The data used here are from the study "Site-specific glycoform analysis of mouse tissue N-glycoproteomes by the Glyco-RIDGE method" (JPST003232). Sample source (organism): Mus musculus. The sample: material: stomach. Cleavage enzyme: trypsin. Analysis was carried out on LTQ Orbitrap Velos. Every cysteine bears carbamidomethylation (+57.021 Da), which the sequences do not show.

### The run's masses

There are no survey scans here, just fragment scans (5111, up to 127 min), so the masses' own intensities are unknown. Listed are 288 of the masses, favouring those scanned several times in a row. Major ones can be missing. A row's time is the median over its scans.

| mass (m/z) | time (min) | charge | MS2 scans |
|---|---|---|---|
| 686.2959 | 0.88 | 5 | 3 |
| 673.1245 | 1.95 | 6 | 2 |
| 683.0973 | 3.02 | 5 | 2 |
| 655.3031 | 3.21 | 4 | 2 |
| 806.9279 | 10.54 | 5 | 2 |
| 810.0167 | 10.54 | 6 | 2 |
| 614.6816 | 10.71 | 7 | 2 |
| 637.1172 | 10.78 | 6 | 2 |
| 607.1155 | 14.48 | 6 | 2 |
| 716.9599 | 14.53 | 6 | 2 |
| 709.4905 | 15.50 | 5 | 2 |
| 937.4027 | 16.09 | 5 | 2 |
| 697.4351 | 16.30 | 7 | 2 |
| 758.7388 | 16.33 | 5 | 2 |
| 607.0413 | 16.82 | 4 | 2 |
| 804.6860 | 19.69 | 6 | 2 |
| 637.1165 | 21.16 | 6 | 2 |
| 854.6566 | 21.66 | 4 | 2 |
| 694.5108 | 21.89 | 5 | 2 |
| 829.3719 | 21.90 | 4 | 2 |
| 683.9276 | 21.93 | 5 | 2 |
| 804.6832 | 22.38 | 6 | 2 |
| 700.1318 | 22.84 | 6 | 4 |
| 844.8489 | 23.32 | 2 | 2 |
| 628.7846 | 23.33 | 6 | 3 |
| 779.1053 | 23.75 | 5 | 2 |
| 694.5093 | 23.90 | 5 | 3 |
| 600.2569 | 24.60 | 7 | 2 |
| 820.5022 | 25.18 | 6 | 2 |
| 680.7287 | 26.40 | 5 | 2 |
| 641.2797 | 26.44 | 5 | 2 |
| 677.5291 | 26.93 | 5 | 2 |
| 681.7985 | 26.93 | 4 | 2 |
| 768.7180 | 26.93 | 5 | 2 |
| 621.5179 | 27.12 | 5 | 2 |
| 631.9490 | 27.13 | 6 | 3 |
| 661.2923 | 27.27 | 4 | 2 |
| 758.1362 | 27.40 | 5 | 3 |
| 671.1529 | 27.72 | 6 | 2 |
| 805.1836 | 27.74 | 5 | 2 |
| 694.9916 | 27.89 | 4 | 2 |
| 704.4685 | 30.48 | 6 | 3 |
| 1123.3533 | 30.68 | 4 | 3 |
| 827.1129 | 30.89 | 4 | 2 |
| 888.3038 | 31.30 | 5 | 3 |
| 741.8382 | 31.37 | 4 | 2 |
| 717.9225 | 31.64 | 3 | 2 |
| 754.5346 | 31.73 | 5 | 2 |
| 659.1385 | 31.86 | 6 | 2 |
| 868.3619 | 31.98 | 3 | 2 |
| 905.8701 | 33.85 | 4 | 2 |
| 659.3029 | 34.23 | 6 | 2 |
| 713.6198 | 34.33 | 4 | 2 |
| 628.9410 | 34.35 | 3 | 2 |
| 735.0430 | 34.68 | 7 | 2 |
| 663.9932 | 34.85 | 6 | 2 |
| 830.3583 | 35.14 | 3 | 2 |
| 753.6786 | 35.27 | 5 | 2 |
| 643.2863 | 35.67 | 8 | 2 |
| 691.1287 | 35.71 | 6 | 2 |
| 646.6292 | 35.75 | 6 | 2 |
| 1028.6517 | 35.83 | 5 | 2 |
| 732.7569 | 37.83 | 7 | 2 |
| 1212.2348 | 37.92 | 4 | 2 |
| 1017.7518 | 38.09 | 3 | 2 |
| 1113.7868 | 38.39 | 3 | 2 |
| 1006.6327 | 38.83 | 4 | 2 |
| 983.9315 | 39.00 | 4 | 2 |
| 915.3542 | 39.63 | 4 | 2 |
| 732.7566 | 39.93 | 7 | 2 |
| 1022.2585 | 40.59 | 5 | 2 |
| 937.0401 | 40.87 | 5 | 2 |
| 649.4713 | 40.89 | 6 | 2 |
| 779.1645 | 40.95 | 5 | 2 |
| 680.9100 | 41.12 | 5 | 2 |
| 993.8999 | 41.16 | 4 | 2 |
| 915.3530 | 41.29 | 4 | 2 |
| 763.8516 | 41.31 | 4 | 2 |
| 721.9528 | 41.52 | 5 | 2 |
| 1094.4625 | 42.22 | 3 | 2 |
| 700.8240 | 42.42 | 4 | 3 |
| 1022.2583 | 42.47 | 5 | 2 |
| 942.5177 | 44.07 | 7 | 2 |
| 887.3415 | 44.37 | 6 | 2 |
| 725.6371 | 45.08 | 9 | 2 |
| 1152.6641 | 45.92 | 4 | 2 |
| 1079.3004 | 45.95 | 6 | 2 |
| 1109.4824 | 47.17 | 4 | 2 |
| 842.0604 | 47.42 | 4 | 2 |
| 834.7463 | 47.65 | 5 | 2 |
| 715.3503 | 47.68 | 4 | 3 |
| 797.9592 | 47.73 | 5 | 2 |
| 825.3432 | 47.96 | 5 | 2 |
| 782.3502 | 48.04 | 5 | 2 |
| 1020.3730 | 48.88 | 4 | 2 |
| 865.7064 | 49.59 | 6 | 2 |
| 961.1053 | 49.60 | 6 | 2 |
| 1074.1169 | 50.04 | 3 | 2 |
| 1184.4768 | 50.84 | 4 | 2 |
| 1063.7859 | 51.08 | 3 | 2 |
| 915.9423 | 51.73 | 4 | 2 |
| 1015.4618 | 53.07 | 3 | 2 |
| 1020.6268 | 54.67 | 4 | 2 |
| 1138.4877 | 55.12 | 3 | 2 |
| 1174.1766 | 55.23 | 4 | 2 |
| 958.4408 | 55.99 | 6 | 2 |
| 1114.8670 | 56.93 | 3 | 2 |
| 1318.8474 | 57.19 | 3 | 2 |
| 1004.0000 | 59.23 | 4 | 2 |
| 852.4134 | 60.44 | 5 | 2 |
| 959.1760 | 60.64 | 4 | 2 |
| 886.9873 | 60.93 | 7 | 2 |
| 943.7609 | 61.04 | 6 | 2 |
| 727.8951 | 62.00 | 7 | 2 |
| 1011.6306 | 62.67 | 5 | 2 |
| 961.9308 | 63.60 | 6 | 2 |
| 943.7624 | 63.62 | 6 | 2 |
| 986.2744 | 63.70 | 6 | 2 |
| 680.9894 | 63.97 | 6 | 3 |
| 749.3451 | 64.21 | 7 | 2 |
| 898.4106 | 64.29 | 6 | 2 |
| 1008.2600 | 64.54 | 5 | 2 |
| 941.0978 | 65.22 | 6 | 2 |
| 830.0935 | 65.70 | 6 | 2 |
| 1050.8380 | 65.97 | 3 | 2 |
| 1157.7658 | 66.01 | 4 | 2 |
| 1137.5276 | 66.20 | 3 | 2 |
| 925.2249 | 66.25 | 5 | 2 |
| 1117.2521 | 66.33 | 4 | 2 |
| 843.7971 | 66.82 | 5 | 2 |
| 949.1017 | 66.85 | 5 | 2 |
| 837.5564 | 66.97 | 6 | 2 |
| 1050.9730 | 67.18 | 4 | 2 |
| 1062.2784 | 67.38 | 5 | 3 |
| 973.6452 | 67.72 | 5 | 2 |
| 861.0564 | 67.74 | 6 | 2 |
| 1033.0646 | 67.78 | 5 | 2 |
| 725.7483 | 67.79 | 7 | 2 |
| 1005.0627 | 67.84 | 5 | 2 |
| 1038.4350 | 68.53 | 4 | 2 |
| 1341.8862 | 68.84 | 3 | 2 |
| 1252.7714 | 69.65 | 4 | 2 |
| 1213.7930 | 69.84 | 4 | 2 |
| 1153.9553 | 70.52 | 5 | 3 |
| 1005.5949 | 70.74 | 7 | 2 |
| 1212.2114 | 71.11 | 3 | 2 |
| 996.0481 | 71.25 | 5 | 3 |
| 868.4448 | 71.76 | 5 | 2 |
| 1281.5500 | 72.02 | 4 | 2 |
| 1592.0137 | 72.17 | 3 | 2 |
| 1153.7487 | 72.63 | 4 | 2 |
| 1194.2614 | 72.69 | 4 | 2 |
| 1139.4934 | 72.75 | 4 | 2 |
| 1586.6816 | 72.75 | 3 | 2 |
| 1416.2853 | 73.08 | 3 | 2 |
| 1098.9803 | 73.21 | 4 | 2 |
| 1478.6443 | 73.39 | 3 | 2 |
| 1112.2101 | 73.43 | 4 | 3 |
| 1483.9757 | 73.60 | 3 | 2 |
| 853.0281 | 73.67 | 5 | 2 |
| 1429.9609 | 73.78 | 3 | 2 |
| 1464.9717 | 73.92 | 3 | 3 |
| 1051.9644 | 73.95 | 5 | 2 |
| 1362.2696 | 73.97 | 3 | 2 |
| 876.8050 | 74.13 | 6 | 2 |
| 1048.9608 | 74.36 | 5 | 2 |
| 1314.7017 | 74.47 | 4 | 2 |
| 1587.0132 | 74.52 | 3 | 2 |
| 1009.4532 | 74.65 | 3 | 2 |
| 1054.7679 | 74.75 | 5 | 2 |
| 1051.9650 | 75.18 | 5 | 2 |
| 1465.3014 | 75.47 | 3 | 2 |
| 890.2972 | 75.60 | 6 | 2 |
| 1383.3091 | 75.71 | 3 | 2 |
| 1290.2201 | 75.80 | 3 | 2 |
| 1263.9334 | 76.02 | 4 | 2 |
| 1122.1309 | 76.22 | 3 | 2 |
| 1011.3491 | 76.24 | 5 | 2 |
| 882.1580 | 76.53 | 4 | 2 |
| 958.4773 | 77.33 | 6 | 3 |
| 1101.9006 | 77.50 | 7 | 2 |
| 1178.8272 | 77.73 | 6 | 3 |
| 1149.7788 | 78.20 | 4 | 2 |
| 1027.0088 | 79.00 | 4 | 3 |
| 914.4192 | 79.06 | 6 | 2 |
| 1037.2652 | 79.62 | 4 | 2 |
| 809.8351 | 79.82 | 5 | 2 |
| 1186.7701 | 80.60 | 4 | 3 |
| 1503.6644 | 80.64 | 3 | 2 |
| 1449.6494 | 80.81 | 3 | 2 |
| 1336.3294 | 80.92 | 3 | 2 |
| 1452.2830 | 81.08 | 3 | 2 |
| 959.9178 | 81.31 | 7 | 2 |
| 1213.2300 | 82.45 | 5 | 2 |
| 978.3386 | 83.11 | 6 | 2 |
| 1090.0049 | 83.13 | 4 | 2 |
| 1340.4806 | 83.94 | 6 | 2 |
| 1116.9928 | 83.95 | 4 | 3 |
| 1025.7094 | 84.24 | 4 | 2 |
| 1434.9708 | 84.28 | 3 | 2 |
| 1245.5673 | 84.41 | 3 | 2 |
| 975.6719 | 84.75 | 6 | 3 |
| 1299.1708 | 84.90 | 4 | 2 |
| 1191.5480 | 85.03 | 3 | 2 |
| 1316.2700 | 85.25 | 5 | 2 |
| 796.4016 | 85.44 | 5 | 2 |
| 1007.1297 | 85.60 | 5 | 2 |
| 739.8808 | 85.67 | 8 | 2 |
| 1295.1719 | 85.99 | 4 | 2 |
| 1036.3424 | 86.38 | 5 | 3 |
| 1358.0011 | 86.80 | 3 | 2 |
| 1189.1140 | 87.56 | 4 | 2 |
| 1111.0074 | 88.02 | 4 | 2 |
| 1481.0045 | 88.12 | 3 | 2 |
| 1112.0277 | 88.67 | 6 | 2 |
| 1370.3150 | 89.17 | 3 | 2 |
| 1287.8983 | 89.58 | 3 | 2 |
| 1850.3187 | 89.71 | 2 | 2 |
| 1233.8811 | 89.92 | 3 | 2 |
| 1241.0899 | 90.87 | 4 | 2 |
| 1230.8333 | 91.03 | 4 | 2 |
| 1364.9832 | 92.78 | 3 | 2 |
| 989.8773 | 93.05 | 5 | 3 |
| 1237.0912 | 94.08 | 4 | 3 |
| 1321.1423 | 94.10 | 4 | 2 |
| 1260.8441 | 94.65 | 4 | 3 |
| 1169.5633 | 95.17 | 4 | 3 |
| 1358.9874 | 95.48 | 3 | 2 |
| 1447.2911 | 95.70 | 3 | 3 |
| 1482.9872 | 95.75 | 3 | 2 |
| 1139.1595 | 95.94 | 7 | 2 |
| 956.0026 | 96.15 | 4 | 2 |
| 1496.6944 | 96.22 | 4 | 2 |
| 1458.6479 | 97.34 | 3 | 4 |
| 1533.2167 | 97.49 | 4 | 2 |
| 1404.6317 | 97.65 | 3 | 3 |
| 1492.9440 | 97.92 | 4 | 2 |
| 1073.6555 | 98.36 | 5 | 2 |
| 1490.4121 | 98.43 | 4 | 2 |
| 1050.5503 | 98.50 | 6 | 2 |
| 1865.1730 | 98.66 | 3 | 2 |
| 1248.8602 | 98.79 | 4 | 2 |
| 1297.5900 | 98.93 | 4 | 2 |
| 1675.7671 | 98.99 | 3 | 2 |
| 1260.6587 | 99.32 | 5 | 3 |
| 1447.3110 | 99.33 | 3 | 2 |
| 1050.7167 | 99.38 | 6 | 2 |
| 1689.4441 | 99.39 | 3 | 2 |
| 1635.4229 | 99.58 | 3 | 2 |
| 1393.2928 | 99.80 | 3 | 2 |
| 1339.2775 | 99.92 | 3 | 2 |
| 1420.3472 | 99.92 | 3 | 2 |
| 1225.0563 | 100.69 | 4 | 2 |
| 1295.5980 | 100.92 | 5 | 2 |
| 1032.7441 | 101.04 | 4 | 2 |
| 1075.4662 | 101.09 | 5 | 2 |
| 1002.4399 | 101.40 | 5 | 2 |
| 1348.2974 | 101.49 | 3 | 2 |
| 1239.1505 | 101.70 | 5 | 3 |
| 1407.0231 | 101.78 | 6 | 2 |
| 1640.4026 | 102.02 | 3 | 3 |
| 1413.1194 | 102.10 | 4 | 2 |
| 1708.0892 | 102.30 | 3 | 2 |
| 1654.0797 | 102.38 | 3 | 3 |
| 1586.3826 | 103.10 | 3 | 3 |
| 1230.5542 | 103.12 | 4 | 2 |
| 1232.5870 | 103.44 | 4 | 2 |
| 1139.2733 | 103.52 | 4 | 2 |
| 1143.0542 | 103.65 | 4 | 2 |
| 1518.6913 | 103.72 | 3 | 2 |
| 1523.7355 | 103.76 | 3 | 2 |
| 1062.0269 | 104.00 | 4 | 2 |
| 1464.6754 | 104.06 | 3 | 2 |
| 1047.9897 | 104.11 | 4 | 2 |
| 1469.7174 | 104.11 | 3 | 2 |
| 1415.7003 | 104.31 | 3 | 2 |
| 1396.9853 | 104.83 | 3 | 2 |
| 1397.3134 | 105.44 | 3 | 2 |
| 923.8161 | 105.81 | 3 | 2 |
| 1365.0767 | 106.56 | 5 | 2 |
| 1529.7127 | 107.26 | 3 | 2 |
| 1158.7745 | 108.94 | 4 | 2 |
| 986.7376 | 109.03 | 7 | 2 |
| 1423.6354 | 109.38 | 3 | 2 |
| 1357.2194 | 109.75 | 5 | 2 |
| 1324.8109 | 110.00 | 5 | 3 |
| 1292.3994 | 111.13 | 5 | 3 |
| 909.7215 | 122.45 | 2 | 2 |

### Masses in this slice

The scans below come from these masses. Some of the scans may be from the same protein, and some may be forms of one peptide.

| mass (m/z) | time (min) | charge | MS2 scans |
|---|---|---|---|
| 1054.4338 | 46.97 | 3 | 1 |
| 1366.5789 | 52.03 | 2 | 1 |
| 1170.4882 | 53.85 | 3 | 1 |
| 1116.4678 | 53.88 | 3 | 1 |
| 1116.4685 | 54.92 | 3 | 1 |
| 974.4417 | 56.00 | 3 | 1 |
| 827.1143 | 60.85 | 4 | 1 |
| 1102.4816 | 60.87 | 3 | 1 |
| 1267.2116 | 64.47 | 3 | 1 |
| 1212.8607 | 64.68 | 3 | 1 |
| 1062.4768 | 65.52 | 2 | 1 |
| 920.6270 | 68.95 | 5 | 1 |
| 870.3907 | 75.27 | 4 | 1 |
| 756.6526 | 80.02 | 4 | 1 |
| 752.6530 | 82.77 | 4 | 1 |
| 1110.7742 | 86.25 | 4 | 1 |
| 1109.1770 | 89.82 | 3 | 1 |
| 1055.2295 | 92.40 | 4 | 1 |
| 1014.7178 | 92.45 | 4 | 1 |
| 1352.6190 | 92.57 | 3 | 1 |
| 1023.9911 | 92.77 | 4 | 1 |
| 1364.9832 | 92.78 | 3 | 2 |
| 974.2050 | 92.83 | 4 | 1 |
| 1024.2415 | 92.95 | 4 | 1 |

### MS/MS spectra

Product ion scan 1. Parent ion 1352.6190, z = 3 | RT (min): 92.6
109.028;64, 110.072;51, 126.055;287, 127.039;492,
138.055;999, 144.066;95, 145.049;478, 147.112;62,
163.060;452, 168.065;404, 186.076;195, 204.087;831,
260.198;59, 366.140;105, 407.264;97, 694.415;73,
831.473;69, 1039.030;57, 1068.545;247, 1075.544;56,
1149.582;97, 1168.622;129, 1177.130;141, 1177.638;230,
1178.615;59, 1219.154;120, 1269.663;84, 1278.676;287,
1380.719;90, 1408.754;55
First choice: WPERLSALDNLLN(HexNAc2Hex8)HSSIFLK - 90%
Matched peaks:
109.028;64 none, 110.072;51 imm(H), 126.055;287 none, 127.039;492 none,
138.055;999 HexNAc fragment oxonium, 144.066;95 HexNAc fragment oxonium, 145.049;478 none, 147.112;62 y1+,
163.060;452 none, 168.065;404 HexNAc-2H2O oxonium, 186.076;195 HexNAc-H2O oxonium, 204.087;831 HexNAc oxonium,
260.198;59 y2+, 366.140;105 HexHexNAc oxonium, 407.264;97 y3+, 694.415;73 y6+,
831.473;69 y7+, 1039.030;57 b18-NH3++, 1068.545;247 b9+, 1075.544;56 none,
1149.582;97 none, 1168.622;129 none, 1177.130;141 Y0++, 1177.638;230 Y0++ isotope,
1178.615;59 none, 1219.154;120 none, 1269.663;84 none, 1278.676;287 Y1++,
1380.719;90 none, 1408.754;55 b12+

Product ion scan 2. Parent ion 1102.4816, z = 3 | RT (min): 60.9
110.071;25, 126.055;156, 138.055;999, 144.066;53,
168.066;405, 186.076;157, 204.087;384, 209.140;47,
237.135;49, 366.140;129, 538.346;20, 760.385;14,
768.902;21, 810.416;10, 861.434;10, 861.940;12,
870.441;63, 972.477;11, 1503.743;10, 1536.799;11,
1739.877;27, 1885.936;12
First choice: no confident match

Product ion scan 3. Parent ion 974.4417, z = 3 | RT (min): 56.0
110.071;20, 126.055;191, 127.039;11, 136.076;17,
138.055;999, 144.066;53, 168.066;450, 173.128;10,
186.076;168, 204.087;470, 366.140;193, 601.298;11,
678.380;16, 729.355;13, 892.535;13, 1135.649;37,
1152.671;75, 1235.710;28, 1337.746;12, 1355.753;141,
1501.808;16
First choice: none found

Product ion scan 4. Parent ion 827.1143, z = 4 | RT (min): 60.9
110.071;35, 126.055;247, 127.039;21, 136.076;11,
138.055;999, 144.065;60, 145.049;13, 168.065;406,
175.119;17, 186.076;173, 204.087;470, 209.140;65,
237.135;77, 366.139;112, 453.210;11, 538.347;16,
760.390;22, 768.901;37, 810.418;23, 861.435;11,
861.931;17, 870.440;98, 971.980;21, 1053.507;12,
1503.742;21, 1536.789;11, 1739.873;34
First choice: HVTDMNSTIHLLR plus an N-glycan near 1769 Da; its composition is open - 90%
Matched peaks:
110.071;35 imm(H), 126.055;247 none, 127.039;21 none, 136.076;11 none,
138.055;999 HexNAc fragment oxonium, 144.065;60 HexNAc fragment oxonium, 145.049;13 none, 168.065;406 HexNAc-2H2O oxonium,
175.119;17 y1+, 186.076;173 HexNAc-H2O oxonium, 204.087;470 HexNAc oxonium, 209.140;65 a2+,
237.135;77 b2+, 366.139;112 HexHexNAc oxonium, 453.210;11 b4+, 538.347;16 y4+,
760.390;22 none, 768.901;37 Y0++, 810.418;23 none, 861.435;11 none,
861.931;17 none, 870.440;98 Y1++, 971.980;21 Y2++, 1053.507;12 none,
1503.742;21 none, 1536.789;11 Y0+, 1739.873;34 Y1+

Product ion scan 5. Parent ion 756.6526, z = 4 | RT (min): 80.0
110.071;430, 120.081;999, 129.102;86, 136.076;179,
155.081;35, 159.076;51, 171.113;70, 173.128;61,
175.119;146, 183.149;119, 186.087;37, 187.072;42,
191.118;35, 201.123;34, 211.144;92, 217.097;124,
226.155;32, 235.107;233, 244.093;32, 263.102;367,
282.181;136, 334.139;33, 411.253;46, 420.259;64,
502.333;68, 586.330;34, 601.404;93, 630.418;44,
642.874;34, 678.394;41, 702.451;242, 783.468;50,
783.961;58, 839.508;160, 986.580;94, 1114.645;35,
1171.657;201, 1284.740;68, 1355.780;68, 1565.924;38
First choice: FDAGSGM(ox)ATIRHPTPLALGQFHTVTLLR - 85%; else anything else - 15%
Matched peaks:
110.071;430 imm(H), 120.081;999 imm(F), 129.102;86 none, 136.076;179 none,
155.081;35 none, 159.076;51 int DA-CO, 171.113;70 int LG, 173.128;61 int TV-CO,
175.119;146 y1+, 183.149;119 int PL-CO, 186.087;37 int GQ, 187.072;42 int DA,
191.118;35 none, 201.123;34 int TV, 211.144;92 int PL, 217.097;124 none,
226.155;32 none, 235.107;233 a2+, 244.093;32 int DAG, 263.102;367 b2+,
282.181;136 int PLA, 334.139;33 b3+, 411.253;46 y7-H2O++, 420.259;64 y7++,
502.333;68 y4+, 586.330;34 y10++, 601.404;93 y5+, 630.418;44 none,
642.874;34 y11++, 678.394;41 y12++, 702.451;242 y6+, 783.468;50 y14++,
783.961;58 none, 839.508;160 y7+, 986.580;94 y8+, 1114.645;35 y9+,
1171.657;201 y10+, 1284.740;68 y11+, 1355.780;68 y12+, 1565.924;38 y14+

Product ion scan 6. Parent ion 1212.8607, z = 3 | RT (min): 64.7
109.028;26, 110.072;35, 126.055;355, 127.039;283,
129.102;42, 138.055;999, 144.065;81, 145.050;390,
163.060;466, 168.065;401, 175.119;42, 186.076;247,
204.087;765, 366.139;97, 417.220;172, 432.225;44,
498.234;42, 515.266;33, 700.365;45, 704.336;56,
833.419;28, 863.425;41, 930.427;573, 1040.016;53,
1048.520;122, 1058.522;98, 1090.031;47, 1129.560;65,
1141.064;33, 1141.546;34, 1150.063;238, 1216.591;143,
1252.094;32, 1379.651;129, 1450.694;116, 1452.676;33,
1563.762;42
First choice: LGN(HexNAc2Hex7)FTLAYSAKPETADNQR - 90%
Matched peaks:
109.028;26 none, 110.072;35 none, 126.055;355 none, 127.039;283 none,
129.102;42 none, 138.055;999 HexNAc fragment oxonium, 144.065;81 HexNAc fragment oxonium, 145.050;390 none,
163.060;466 none, 168.065;401 HexNAc-2H2O oxonium, 175.119;42 y1+, 186.076;247 HexNAc-H2O oxonium,
204.087;765 HexNAc oxonium, 366.139;97 HexHexNAc oxonium, 417.220;172 y3+, 432.225;44 b4+,
498.234;42 none, 515.266;33 b5-H2O+, 700.365;45 b7-NH3+, 704.336;56 y6+,
833.419;28 none, 863.425;41 b8-NH3+, 930.427;573 y8+, 1040.016;53 none,
1048.520;122 Y0++, 1058.522;98 y9+, 1090.031;47 none, 1129.560;65 y10+,
1141.064;33 none, 1141.546;34 none, 1150.063;238 Y1++, 1216.591;143 y11+,
1252.094;32 none, 1379.651;129 y12+, 1450.694;116 y13+, 1452.676;33 none,
1563.762;42 y14+

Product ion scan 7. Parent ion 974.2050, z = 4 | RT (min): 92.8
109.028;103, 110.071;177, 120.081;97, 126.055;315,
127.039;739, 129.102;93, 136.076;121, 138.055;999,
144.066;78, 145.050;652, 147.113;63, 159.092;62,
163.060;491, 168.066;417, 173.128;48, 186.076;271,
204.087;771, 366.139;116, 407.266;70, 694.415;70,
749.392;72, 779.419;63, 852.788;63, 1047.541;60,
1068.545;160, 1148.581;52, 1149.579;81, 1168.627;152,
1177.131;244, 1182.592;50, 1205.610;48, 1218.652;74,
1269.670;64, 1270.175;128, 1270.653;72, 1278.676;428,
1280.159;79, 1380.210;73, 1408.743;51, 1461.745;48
First choice: WPERLSALDNLLN(HexNAc2Hex7)HSSIFLK - 90%
Matched peaks:
109.028;103 none, 110.071;177 imm(H), 120.081;97 imm(F), 126.055;315 none,
127.039;739 none, 129.102;93 y1-H2O+, 136.076;121 none, 138.055;999 HexNAc fragment oxonium,
144.066;78 HexNAc fragment oxonium, 145.050;652 none, 147.113;63 y1+, 159.092;62 imm(W),
163.060;491 none, 168.066;417 HexNAc-2H2O oxonium, 173.128;48 none, 186.076;271 HexNAc-H2O oxonium,
204.087;771 HexNAc oxonium, 366.139;116 HexHexNAc oxonium, 407.266;70 y3+, 694.415;70 y6+,
749.392;72 none, 779.419;63 none, 852.788;63 Y1+++, 1047.541;60 b18++,
1068.545;160 b9+, 1148.581;52 none, 1149.579;81 none, 1168.627;152 none,
1177.131;244 Y0++, 1182.592;50 b10+, 1205.610;48 none, 1218.652;74 none,
1269.670;64 none, 1270.175;128 none, 1270.653;72 none, 1278.676;428 Y1++,
1280.159;79 none, 1380.210;73 Y2++, 1408.743;51 none, 1461.745;48 none

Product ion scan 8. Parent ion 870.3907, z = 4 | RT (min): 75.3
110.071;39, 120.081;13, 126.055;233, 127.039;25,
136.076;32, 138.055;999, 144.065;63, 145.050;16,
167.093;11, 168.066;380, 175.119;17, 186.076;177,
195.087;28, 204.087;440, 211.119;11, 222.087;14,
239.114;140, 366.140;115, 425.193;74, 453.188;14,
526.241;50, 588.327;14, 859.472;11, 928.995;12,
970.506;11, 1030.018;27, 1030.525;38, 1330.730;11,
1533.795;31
First choice: no peptide assigned

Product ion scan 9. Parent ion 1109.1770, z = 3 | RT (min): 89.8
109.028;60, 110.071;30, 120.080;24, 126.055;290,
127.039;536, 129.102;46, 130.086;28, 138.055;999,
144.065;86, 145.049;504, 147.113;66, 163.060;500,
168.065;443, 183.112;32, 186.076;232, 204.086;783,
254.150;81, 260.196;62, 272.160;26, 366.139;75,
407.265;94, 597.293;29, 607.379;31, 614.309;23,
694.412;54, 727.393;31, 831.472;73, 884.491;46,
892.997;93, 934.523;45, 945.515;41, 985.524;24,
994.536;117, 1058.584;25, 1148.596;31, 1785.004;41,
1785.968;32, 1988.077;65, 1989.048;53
First choice: LSALDNLLN(HexNAc2Hex7)HSSIFLK - 90%
Matched peaks:
109.028;60 none, 110.071;30 imm(H), 120.080;24 imm(F), 126.055;290 none,
127.039;536 none, 129.102;46 y1-H2O+, 130.086;28 y1-NH3+, 138.055;999 HexNAc fragment oxonium,
144.065;86 HexNAc fragment oxonium, 145.049;504 none, 147.113;66 y1+, 163.060;500 none,
168.065;443 HexNAc-2H2O oxonium, 183.112;32 b2-H2O+, 186.076;232 HexNAc-H2O oxonium, 204.086;783 HexNAc oxonium,
254.150;81 b3-H2O+, 260.196;62 y2+, 272.160;26 b3+, 366.139;75 HexHexNAc oxonium,
407.265;94 y3+, 597.293;29 b6-NH3+, 607.379;31 y5+, 614.309;23 b6+,
694.412;54 y6+, 727.393;31 b7+, 831.472;73 y7+, 884.491;46 none,
892.997;93 Y0++, 934.523;45 none, 945.515;41 y8+, 985.524;24 none,
994.536;117 Y1++, 1058.584;25 y9+, 1148.596;31 none, 1785.004;41 Y0+,
1785.968;32 none, 1988.077;65 Y1+, 1989.048;53 none

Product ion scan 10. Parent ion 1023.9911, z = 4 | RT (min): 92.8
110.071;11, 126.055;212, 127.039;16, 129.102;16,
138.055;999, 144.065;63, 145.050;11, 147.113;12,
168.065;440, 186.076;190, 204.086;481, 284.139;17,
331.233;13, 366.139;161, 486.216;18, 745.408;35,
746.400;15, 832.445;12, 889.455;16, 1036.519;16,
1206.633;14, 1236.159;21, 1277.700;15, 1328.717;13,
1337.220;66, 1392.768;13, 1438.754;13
First choice: VPGLN(HexNAc4Hex5)RTQLVSVGIFGSPWMALK - 90%
Matched peaks:
110.071;11 none, 126.055;212 none, 127.039;16 none, 129.102;16 y1-H2O+,
138.055;999 HexNAc fragment oxonium, 144.065;63 HexNAc fragment oxonium, 145.050;11 none, 147.113;12 y1+,
168.065;440 HexNAc-2H2O oxonium, 186.076;190 HexNAc-H2O oxonium, 204.086;481 HexNAc oxonium, 284.139;17 int PW,
331.233;13 y3+, 366.139;161 HexHexNAc oxonium, 486.216;18 int PWMA, 745.408;35 y6+,
746.400;15 y14++, 832.445;12 y7+, 889.455;16 y8+, 1036.519;16 y9+,
1206.633;14 y11+, 1236.159;21 none, 1277.700;15 none, 1328.717;13 none,
1337.220;66 Y1++, 1392.768;13 none, 1438.754;13 Y2++

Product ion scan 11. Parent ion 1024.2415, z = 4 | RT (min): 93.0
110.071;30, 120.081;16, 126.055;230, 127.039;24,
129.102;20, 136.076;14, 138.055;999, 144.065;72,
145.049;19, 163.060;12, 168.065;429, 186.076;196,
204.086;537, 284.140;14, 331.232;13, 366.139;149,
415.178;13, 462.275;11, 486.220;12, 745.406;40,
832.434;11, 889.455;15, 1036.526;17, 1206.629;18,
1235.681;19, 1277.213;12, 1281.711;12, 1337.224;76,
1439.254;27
First choice: VPGLN(HexNAc4Hex5)RTQLVSVGIFGSPWMALK as its M+1 isotope - 90%
Matched peaks:
110.071;30 none, 120.081;16 imm(F), 126.055;230 none, 127.039;24 none,
129.102;20 y1-H2O+, 136.076;14 none, 138.055;999 HexNAc fragment oxonium, 144.065;72 HexNAc fragment oxonium,
145.049;19 none, 163.060;12 none, 168.065;429 HexNAc-2H2O oxonium, 186.076;196 HexNAc-H2O oxonium,
204.086;537 HexNAc oxonium, 284.140;14 int PW, 331.232;13 y3+, 366.139;149 HexHexNAc oxonium,
415.178;13 int PWM, 462.275;11 y4+, 486.220;12 none, 745.406;40 y6+,
832.434;11 y7+, 889.455;15 y8+, 1036.526;17 y9+, 1206.629;18 y11+,
1235.681;19 Y0++, 1277.213;12 none, 1281.711;12 none, 1337.224;76 Y1++,
1439.254;27 none

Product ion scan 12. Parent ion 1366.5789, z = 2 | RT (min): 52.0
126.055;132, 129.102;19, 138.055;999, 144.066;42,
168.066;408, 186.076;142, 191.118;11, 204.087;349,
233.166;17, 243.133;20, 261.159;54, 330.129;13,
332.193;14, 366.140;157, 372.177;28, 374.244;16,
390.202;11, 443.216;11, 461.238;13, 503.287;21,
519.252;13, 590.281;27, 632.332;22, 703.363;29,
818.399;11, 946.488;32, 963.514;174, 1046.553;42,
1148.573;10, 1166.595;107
First choice: LFIEEANK, glycosylated (about 1769 Da of glycan, composition uncertain) - 90%
Matched peaks:
126.055;132 none, 129.102;19 y1-H2O+, 138.055;999 HexNAc fragment oxonium, 144.066;42 HexNAc fragment oxonium,
168.066;408 HexNAc-2H2O oxonium, 186.076;142 HexNAc-H2O oxonium, 191.118;11 none, 204.087;349 HexNAc oxonium,
233.166;17 a2+, 243.133;20 int IE, 261.159;54 b2+, 330.129;13 int EEA,
332.193;14 y3+, 366.140;157 HexHexNAc oxonium, 372.177;28 int IEE, 374.244;16 b3+,
390.202;11 int FIE, 443.216;11 y4-H2O+, 461.238;13 y4+, 503.287;21 b4+,
519.252;13 none, 590.281;27 y5+, 632.332;22 b5+, 703.363;29 b6+,
818.399;11 none, 946.488;32 none, 963.514;174 Y0+, 1046.553;42 none,
1148.573;10 none, 1166.595;107 Y1+

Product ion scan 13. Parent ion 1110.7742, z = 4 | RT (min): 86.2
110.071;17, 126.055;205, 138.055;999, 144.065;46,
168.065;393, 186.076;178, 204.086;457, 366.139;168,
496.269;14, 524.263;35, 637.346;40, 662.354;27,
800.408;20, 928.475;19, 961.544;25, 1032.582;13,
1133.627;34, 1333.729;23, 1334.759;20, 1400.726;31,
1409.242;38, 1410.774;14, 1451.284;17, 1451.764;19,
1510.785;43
First choice: ICLHLYQLN(HexNAc4Hex5)ETVTVTASLVSQSGRK - 90%
Matched peaks:
110.071;17 imm(H), 126.055;205 none, 138.055;999 HexNAc fragment oxonium, 144.065;46 HexNAc fragment oxonium,
168.065;393 HexNAc-2H2O oxonium, 186.076;178 HexNAc-H2O oxonium, 204.086;457 HexNAc oxonium, 366.139;168 HexHexNAc oxonium,
496.269;14 a4+, 524.263;35 b4+, 637.346;40 b5+, 662.354;27 y6+,
800.408;20 b6+, 928.475;19 b7+, 961.544;25 y9+, 1032.582;13 y10+,
1133.627;34 y11+, 1333.729;23 y13+, 1334.759;20 none, 1400.726;31 none,
1409.242;38 Y0++, 1410.774;14 none, 1451.284;17 none, 1451.764;19 none,
1510.785;43 Y1++

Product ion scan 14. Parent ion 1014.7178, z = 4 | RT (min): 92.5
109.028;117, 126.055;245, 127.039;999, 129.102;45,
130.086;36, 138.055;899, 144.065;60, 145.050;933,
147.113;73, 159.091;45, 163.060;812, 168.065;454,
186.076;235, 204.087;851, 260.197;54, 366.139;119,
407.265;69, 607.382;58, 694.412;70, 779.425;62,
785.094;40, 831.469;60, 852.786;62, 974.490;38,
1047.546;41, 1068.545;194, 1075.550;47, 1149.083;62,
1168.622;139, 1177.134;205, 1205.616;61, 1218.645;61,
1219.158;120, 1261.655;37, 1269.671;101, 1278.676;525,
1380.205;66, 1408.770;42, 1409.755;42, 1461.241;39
First choice: WPERLSALDNLLN(HexNAc2Hex8)HSSIFLK - 90%
Matched peaks:
109.028;117 none, 126.055;245 none, 127.039;999 none, 129.102;45 y1-H2O+,
130.086;36 y1-NH3+, 138.055;899 HexNAc fragment oxonium, 144.065;60 HexNAc fragment oxonium, 145.050;933 none,
147.113;73 y1+, 159.091;45 imm(W), 163.060;812 none, 168.065;454 HexNAc-2H2O oxonium,
186.076;235 HexNAc-H2O oxonium, 204.087;851 HexNAc oxonium, 260.197;54 y2+, 366.139;119 HexHexNAc oxonium,
407.265;69 y3+, 607.382;58 y5+, 694.412;70 y6+, 779.425;62 none,
785.094;40 Y0+++, 831.469;60 y7+, 852.786;62 Y1+++, 974.490;38 Y3+++,
1047.546;41 b18++, 1068.545;194 b9+, 1075.550;47 none, 1149.083;62 none,
1168.622;139 none, 1177.134;205 Y0++, 1205.616;61 none, 1218.645;61 none,
1219.158;120 none, 1261.655;37 none, 1269.671;101 none, 1278.676;525 Y1++,
1380.205;66 Y2++, 1408.770;42 b12+, 1409.755;42 none, 1461.241;39 Y3++

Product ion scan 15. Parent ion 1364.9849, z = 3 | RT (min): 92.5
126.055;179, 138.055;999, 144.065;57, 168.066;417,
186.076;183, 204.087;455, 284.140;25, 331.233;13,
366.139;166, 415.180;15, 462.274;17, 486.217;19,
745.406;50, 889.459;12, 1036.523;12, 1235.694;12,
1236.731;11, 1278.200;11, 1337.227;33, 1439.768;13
First choice: VPGLN(HexNAc4Hex5)RTQLVSVGIFGSPWMALK - 90%
Matched peaks:
126.055;179 none, 138.055;999 HexNAc fragment oxonium, 144.065;57 HexNAc fragment oxonium, 168.066;417 HexNAc-2H2O oxonium,
186.076;183 HexNAc-H2O oxonium, 204.087;455 HexNAc oxonium, 284.140;25 int PW, 331.233;13 y3+,
366.139;166 HexHexNAc oxonium, 415.180;15 int PWM, 462.274;17 y4+, 486.217;19 int PWMA,
745.406;50 y6+, 889.459;12 y8+, 1036.523;12 y9+, 1235.694;12 Y0++,
1236.731;11 none, 1278.200;11 none, 1337.227;33 Y1++, 1439.768;13 none

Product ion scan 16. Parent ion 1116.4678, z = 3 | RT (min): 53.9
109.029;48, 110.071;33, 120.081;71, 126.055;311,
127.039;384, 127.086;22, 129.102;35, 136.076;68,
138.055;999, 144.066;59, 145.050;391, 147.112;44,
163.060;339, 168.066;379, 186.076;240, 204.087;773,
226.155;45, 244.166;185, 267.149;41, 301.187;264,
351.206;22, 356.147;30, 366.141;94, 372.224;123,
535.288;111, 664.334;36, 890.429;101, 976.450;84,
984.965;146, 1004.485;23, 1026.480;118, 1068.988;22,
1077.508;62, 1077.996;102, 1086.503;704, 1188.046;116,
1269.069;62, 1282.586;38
First choice: FFQNGN(HexNAc2Hex6)RTNPEEYAGPK - 90%
Matched peaks:
109.029;48 none, 110.071;33 none, 120.081;71 imm(F), 126.055;311 none,
127.039;384 none, 127.086;22 none, 129.102;35 y1-H2O+, 136.076;68 imm(Y),
138.055;999 HexNAc fragment oxonium, 144.066;59 HexNAc fragment oxonium, 145.050;391 none, 147.112;44 y1+,
163.060;339 none, 168.066;379 HexNAc-2H2O oxonium, 186.076;240 HexNAc-H2O oxonium, 204.087;773 HexNAc oxonium,
226.155;45 y2-H2O+, 244.166;185 y2+, 267.149;41 a2+, 301.187;264 y3+,
351.206;22 none, 356.147;30 int PEE, 366.141;94 HexHexNAc oxonium, 372.224;123 y4+,
535.288;111 y5+, 664.334;36 y6+, 890.429;101 y8+, 976.450;84 none,
984.965;146 Y0++, 1004.485;23 none, 1026.480;118 none, 1068.988;22 none,
1077.508;62 none, 1077.996;102 none, 1086.503;704 Y1++, 1188.046;116 Y2++,
1269.069;62 Y3++, 1282.586;38 none

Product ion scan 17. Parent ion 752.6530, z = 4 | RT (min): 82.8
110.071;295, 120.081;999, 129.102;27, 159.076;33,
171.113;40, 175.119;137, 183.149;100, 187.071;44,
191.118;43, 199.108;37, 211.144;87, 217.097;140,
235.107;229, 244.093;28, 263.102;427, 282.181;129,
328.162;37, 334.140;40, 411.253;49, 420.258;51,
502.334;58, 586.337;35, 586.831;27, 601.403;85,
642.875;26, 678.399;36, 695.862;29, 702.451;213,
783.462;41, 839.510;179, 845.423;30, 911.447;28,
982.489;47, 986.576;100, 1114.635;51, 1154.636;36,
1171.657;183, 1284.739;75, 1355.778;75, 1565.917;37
Compared with scan 5, this peptide measures about 16.00 Da lighter. Recurring here: that scan's y10+, y10++, y11+, y11++, y12+, y12++, y14+ and y14++.
First choice: FDAGSGMATIRHPTPLALGQFHTVTLLR - 90%
Matched peaks:
110.071;295 imm(H), 120.081;999 imm(F), 129.102;27 none, 159.076;33 int DA-CO,
171.113;40 int LG, 175.119;137 y1+, 183.149;100 int PL-CO, 187.071;44 int DA,
191.118;43 none, 199.108;37 int PT, 211.144;87 int PL, 217.097;140 none,
235.107;229 a2+, 244.093;28 int DAG, 263.102;427 b2+, 282.181;129 int PLA,
328.162;37 none, 334.140;40 b3+, 411.253;49 y7-H2O++, 420.258;51 y7++,
502.334;58 y4+, 586.337;35 y10++, 586.831;27 none, 601.403;85 y5+,
642.875;26 y11++, 678.399;36 y12++, 695.862;29 none, 702.451;213 y6+,
783.462;41 y14++, 839.510;179 y7+, 845.423;30 none, 911.447;28 none,
982.489;47 none, 986.576;100 y8+, 1114.635;51 y9+, 1154.636;36 y10-NH3+,
1171.657;183 y10+, 1284.739;75 y11+, 1355.778;75 y12+, 1565.917;37 y14+

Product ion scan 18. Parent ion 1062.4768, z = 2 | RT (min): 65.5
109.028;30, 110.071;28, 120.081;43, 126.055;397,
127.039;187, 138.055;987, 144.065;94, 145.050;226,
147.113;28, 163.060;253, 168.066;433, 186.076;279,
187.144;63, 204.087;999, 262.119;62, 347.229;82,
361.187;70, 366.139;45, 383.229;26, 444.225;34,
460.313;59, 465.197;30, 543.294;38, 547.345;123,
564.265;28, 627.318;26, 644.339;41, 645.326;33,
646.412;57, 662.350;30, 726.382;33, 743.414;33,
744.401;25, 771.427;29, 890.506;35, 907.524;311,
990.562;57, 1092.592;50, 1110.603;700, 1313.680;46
First choice: FN(HexNAc2Hex5)VSLTVK - 90%
Matched peaks:
109.028;30 none, 110.071;28 none, 120.081;43 imm(F), 126.055;397 none,
127.039;187 none, 138.055;987 HexNAc fragment oxonium, 144.065;94 HexNAc fragment oxonium, 145.050;226 none,
147.113;28 y1+, 163.060;253 none, 168.066;433 HexNAc-2H2O oxonium, 186.076;279 HexNAc-H2O oxonium,
187.144;63 none, 204.087;999 HexNAc oxonium, 262.119;62 b2+, 347.229;82 y3+,
361.187;70 b3+, 366.139;45 HexHexNAc oxonium, 383.229;26 none, 444.225;34 none,
460.313;59 y4+, 465.197;30 none, 543.294;38 b5-H2O+, 547.345;123 y5+,
564.265;28 none, 627.318;26 none, 644.339;41 b6-H2O+, 645.326;33 b6-NH3+,
646.412;57 y6+, 662.350;30 b6+, 726.382;33 none, 743.414;33 b7-H2O+,
744.401;25 none, 771.427;29 none, 890.506;35 none, 907.524;311 Y0+,
990.562;57 none, 1092.592;50 none, 1110.603;700 Y1+, 1313.680;46 Y2+

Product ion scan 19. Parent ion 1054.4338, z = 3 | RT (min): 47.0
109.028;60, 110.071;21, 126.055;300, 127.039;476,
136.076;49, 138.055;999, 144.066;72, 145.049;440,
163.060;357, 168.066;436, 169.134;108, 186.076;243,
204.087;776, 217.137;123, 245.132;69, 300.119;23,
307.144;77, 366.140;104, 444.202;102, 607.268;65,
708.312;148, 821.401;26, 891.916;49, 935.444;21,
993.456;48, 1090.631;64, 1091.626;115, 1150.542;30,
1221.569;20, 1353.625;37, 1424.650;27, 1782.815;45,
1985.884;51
First choice: LMSTEASQN(HexNAc2Hex6)ITYHCK - 90%
Matched peaks:
109.028;60 none, 110.071;21 imm(H), 126.055;300 none, 127.039;476 none,
136.076;49 imm(Y), 138.055;999 HexNAc fragment oxonium, 144.066;72 HexNAc fragment oxonium, 145.049;440 none,
163.060;357 none, 168.066;436 HexNAc-2H2O oxonium, 169.134;108 none, 186.076;243 HexNAc-H2O oxonium,
204.087;776 HexNAc oxonium, 217.137;123 a2+, 245.132;69 b2+, 300.119;23 none,
307.144;77 y2+, 366.140;104 HexHexNAc oxonium, 444.202;102 y3+, 607.268;65 y4+,
708.312;148 y5+, 821.401;26 y6+, 891.916;49 Y0++, 935.444;21 y7+,
993.456;48 Y1++, 1090.631;64 none, 1091.626;115 none, 1150.542;30 y9+,
1221.569;20 y10+, 1353.625;37 none, 1424.650;27 none, 1782.815;45 Y0+,
1985.884;51 Y1+

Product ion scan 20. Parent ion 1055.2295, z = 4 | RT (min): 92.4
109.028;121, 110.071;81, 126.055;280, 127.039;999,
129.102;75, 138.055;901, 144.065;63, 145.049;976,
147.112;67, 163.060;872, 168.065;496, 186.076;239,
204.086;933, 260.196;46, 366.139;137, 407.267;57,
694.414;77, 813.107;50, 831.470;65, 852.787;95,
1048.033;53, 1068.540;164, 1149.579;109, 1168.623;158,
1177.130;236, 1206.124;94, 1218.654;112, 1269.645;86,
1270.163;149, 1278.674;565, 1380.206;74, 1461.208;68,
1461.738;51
First choice: WPERLSALDNLLN(HexNAc2Hex9)HSSIFLK - 90%
Matched peaks:
109.028;121 none, 110.071;81 imm(H), 126.055;280 none, 127.039;999 none,
129.102;75 y1-H2O+, 138.055;901 HexNAc fragment oxonium, 144.065;63 HexNAc fragment oxonium, 145.049;976 none,
147.112;67 y1+, 163.060;872 none, 168.065;496 HexNAc-2H2O oxonium, 186.076;239 HexNAc-H2O oxonium,
204.086;933 HexNAc oxonium, 260.196;46 y2+, 366.139;137 HexHexNAc oxonium, 407.267;57 y3+,
694.414;77 y6+, 813.107;50 none, 831.470;65 y7+, 852.787;95 Y1+++,
1048.033;53 none, 1068.540;164 b9+, 1149.579;109 none, 1168.623;158 none,
1177.130;236 Y0++, 1206.124;94 none, 1218.654;112 none, 1269.645;86 none,
1270.163;149 none, 1278.674;565 Y1++, 1380.206;74 Y2++, 1461.208;68 none,
1461.738;51 none

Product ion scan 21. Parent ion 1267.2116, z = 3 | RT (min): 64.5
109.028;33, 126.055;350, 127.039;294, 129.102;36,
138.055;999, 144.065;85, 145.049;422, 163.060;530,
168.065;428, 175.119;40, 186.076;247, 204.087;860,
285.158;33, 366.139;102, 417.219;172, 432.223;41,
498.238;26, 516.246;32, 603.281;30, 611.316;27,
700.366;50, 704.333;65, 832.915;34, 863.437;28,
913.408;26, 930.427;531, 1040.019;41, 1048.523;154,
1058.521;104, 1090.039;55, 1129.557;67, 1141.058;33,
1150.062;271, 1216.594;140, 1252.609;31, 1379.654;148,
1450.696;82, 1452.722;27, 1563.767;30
First choice: LGN(HexNAc2Hex8)FTLAYSAKPETADNQR as its M+1 isotope - 90%
Matched peaks:
109.028;33 none, 126.055;350 none, 127.039;294 none, 129.102;36 none,
138.055;999 HexNAc fragment oxonium, 144.065;85 HexNAc fragment oxonium, 145.049;422 none, 163.060;530 none,
168.065;428 HexNAc-2H2O oxonium, 175.119;40 y1+, 186.076;247 HexNAc-H2O oxonium, 204.087;860 HexNAc oxonium,
285.158;33 b3+, 366.139;102 HexHexNAc oxonium, 417.219;172 y3+, 432.223;41 b4+,
498.238;26 none, 516.246;32 b5-NH3+, 603.281;30 y5+, 611.316;27 none,
700.366;50 b7-NH3+, 704.333;65 y6+, 832.915;34 y15++, 863.437;28 b8-NH3+,
913.408;26 y8-NH3+, 930.427;531 y8+, 1040.019;41 none, 1048.523;154 Y0++,
1058.521;104 y9+, 1090.039;55 none, 1129.557;67 y10+, 1141.058;33 none,
1150.062;271 Y1++, 1216.594;140 y11+, 1252.609;31 none, 1379.654;148 y12+,
1450.696;82 y13+, 1452.722;27 none, 1563.767;30 y14+

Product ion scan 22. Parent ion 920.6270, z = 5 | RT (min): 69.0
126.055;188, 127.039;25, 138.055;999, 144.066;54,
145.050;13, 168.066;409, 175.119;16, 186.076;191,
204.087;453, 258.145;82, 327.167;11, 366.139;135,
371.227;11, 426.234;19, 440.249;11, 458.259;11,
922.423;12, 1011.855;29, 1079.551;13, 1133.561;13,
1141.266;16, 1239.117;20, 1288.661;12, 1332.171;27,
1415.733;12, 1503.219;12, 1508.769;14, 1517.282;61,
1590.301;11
First choice: unidentified

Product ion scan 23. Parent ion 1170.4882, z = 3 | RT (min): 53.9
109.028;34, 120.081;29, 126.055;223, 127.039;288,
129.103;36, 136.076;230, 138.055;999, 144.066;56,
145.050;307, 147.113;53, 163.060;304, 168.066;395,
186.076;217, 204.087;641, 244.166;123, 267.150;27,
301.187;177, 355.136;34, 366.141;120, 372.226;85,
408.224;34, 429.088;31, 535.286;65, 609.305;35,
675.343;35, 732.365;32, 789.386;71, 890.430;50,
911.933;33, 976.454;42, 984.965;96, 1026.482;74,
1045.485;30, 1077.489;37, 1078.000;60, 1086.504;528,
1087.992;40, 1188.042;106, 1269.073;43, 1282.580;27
First choice: FFQNGN(HexNAc2Hex7)RTNPEEYAGPK - 90%
Matched peaks:
109.028;34 none, 120.081;29 imm(F), 126.055;223 none, 127.039;288 none,
129.103;36 y1-H2O+, 136.076;230 imm(Y), 138.055;999 HexNAc fragment oxonium, 144.066;56 HexNAc fragment oxonium,
145.050;307 none, 147.113;53 y1+, 163.060;304 none, 168.066;395 HexNAc-2H2O oxonium,
186.076;217 HexNAc-H2O oxonium, 204.087;641 HexNAc oxonium, 244.166;123 y2+, 267.150;27 a2+,
301.187;177 y3+, 355.136;34 none, 366.141;120 HexHexNAc oxonium, 372.226;85 y4+,
408.224;34 none, 429.088;31 none, 535.286;65 y5+, 609.305;35 none,
675.343;35 none, 732.365;32 none, 789.386;71 none, 890.430;50 y8+,
911.933;33 none, 976.454;42 none, 984.965;96 Y0++, 1026.482;74 none,
1045.485;30 none, 1077.489;37 none, 1078.000;60 none, 1086.504;528 Y1++,
1087.992;40 none, 1188.042;106 Y2++, 1269.073;43 Y3++, 1282.580;27 none

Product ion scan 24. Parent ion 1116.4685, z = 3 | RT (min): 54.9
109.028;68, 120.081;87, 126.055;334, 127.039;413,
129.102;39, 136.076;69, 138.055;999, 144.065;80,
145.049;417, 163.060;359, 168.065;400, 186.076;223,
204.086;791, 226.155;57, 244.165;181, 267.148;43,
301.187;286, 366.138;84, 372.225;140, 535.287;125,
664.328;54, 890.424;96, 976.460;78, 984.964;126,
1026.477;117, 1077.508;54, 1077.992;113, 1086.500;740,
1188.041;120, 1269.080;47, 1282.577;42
First choice: FFQNGN(HexNAc2Hex6)RTNPEEYAGPK - 90%
Matched peaks:
109.028;68 none, 120.081;87 imm(F), 126.055;334 none, 127.039;413 none,
129.102;39 y1-H2O+, 136.076;69 imm(Y), 138.055;999 HexNAc fragment oxonium, 144.065;80 HexNAc fragment oxonium,
145.049;417 none, 163.060;359 none, 168.065;400 HexNAc-2H2O oxonium, 186.076;223 HexNAc-H2O oxonium,
204.086;791 HexNAc oxonium, 226.155;57 y2-H2O+, 244.165;181 y2+, 267.148;43 a2+,
301.187;286 y3+, 366.138;84 HexHexNAc oxonium, 372.225;140 y4+, 535.287;125 y5+,
664.328;54 y6+, 890.424;96 y8+, 976.460;78 none, 984.964;126 Y0++,
1026.477;117 none, 1077.508;54 none, 1077.992;113 none, 1086.500;740 Y1++,
1188.041;120 Y2++, 1269.080;47 none, 1282.577;42 none

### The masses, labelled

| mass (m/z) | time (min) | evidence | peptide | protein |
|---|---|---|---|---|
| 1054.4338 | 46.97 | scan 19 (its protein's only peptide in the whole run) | LMSTEASQN(HexNAc2Hex6)ITYHCK | Col1a1 (rests on one peptide) |
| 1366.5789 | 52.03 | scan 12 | LFIEEANK, glycosylated (about 1769 Da of glycan, composition uncertain) | Lama4 |
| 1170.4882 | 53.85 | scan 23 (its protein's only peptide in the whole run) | FFQNGN(HexNAc2Hex7)RTNPEEYAGPK | Pdia2 (rests on one peptide) |
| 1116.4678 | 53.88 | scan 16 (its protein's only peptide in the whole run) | FFQNGN(HexNAc2Hex6)RTNPEEYAGPK | Pdia2 (rests on one peptide) |
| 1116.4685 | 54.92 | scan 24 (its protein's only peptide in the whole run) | FFQNGN(HexNAc2Hex6)RTNPEEYAGPK | Pdia2 (rests on one peptide) |
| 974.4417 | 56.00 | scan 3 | no label | - |
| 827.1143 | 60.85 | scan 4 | HVTDMNSTIHLLR plus an N-glycan near 1769 Da; its composition is open | Lama4 |
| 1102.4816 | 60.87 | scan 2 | no label | - |
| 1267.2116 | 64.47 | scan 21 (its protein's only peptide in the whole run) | LGN(HexNAc2Hex8)FTLAYSAKPETADNQR as its M+1 isotope | Art3 (rests on one peptide) |
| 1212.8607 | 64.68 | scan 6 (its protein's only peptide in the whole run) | LGN(HexNAc2Hex7)FTLAYSAKPETADNQR | Art3 (rests on one peptide) |
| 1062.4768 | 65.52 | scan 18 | FN(HexNAc2Hex5)VSLTVK | Itga1 |
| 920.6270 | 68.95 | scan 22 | no label | - |
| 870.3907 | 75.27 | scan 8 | no label | - |
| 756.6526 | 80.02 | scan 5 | FDAGSGM(ox)ATIRHPTPLALGQFHTVTLLR | Hspg2 |
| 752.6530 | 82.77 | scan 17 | FDAGSGMATIRHPTPLALGQFHTVTLLR | Hspg2 |
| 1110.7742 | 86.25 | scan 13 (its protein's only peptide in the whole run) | ICLHLYQLN(HexNAc4Hex5)ETVTVTASLVSQSGRK | Mug1 (rests on one peptide) |
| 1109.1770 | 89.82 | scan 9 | LSALDNLLN(HexNAc2Hex7)HSSIFLK | Hyou1 |
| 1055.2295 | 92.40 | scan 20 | WPERLSALDNLLN(HexNAc2Hex9)HSSIFLK | Hyou1 |
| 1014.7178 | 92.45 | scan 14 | WPERLSALDNLLN(HexNAc2Hex8)HSSIFLK | Hyou1 |
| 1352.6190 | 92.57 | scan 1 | WPERLSALDNLLN(HexNAc2Hex8)HSSIFLK | Hyou1 |
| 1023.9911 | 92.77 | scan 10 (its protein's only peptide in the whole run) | VPGLN(HexNAc4Hex5)RTQLVSVGIFGSPWMALK | Mcam (rests on one peptide) |
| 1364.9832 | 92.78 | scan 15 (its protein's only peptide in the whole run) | VPGLN(HexNAc4Hex5)RTQLVSVGIFGSPWMALK | Mcam (rests on one peptide) |
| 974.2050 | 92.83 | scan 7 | WPERLSALDNLLN(HexNAc2Hex7)HSSIFLK | Hyou1 |
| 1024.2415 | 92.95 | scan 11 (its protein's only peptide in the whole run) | VPGLN(HexNAc4Hex5)RTQLVSVGIFGSPWMALK as its M+1 isotope | Mcam (rests on one peptide) |

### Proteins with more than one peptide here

- Scans 1, 7, 9, 14 and 20: 2 peptides of Hypoxia up-regulated protein 1 (Hyou1, Q9JKR6). These scans cover residues 818-837 of its 999 residues.
- Scans 4 and 12: 2 peptides of Laminin subunit alpha-4 (Lama4, P97927). These scans cover residues 303-315 and 729-736 of its 1816 residues.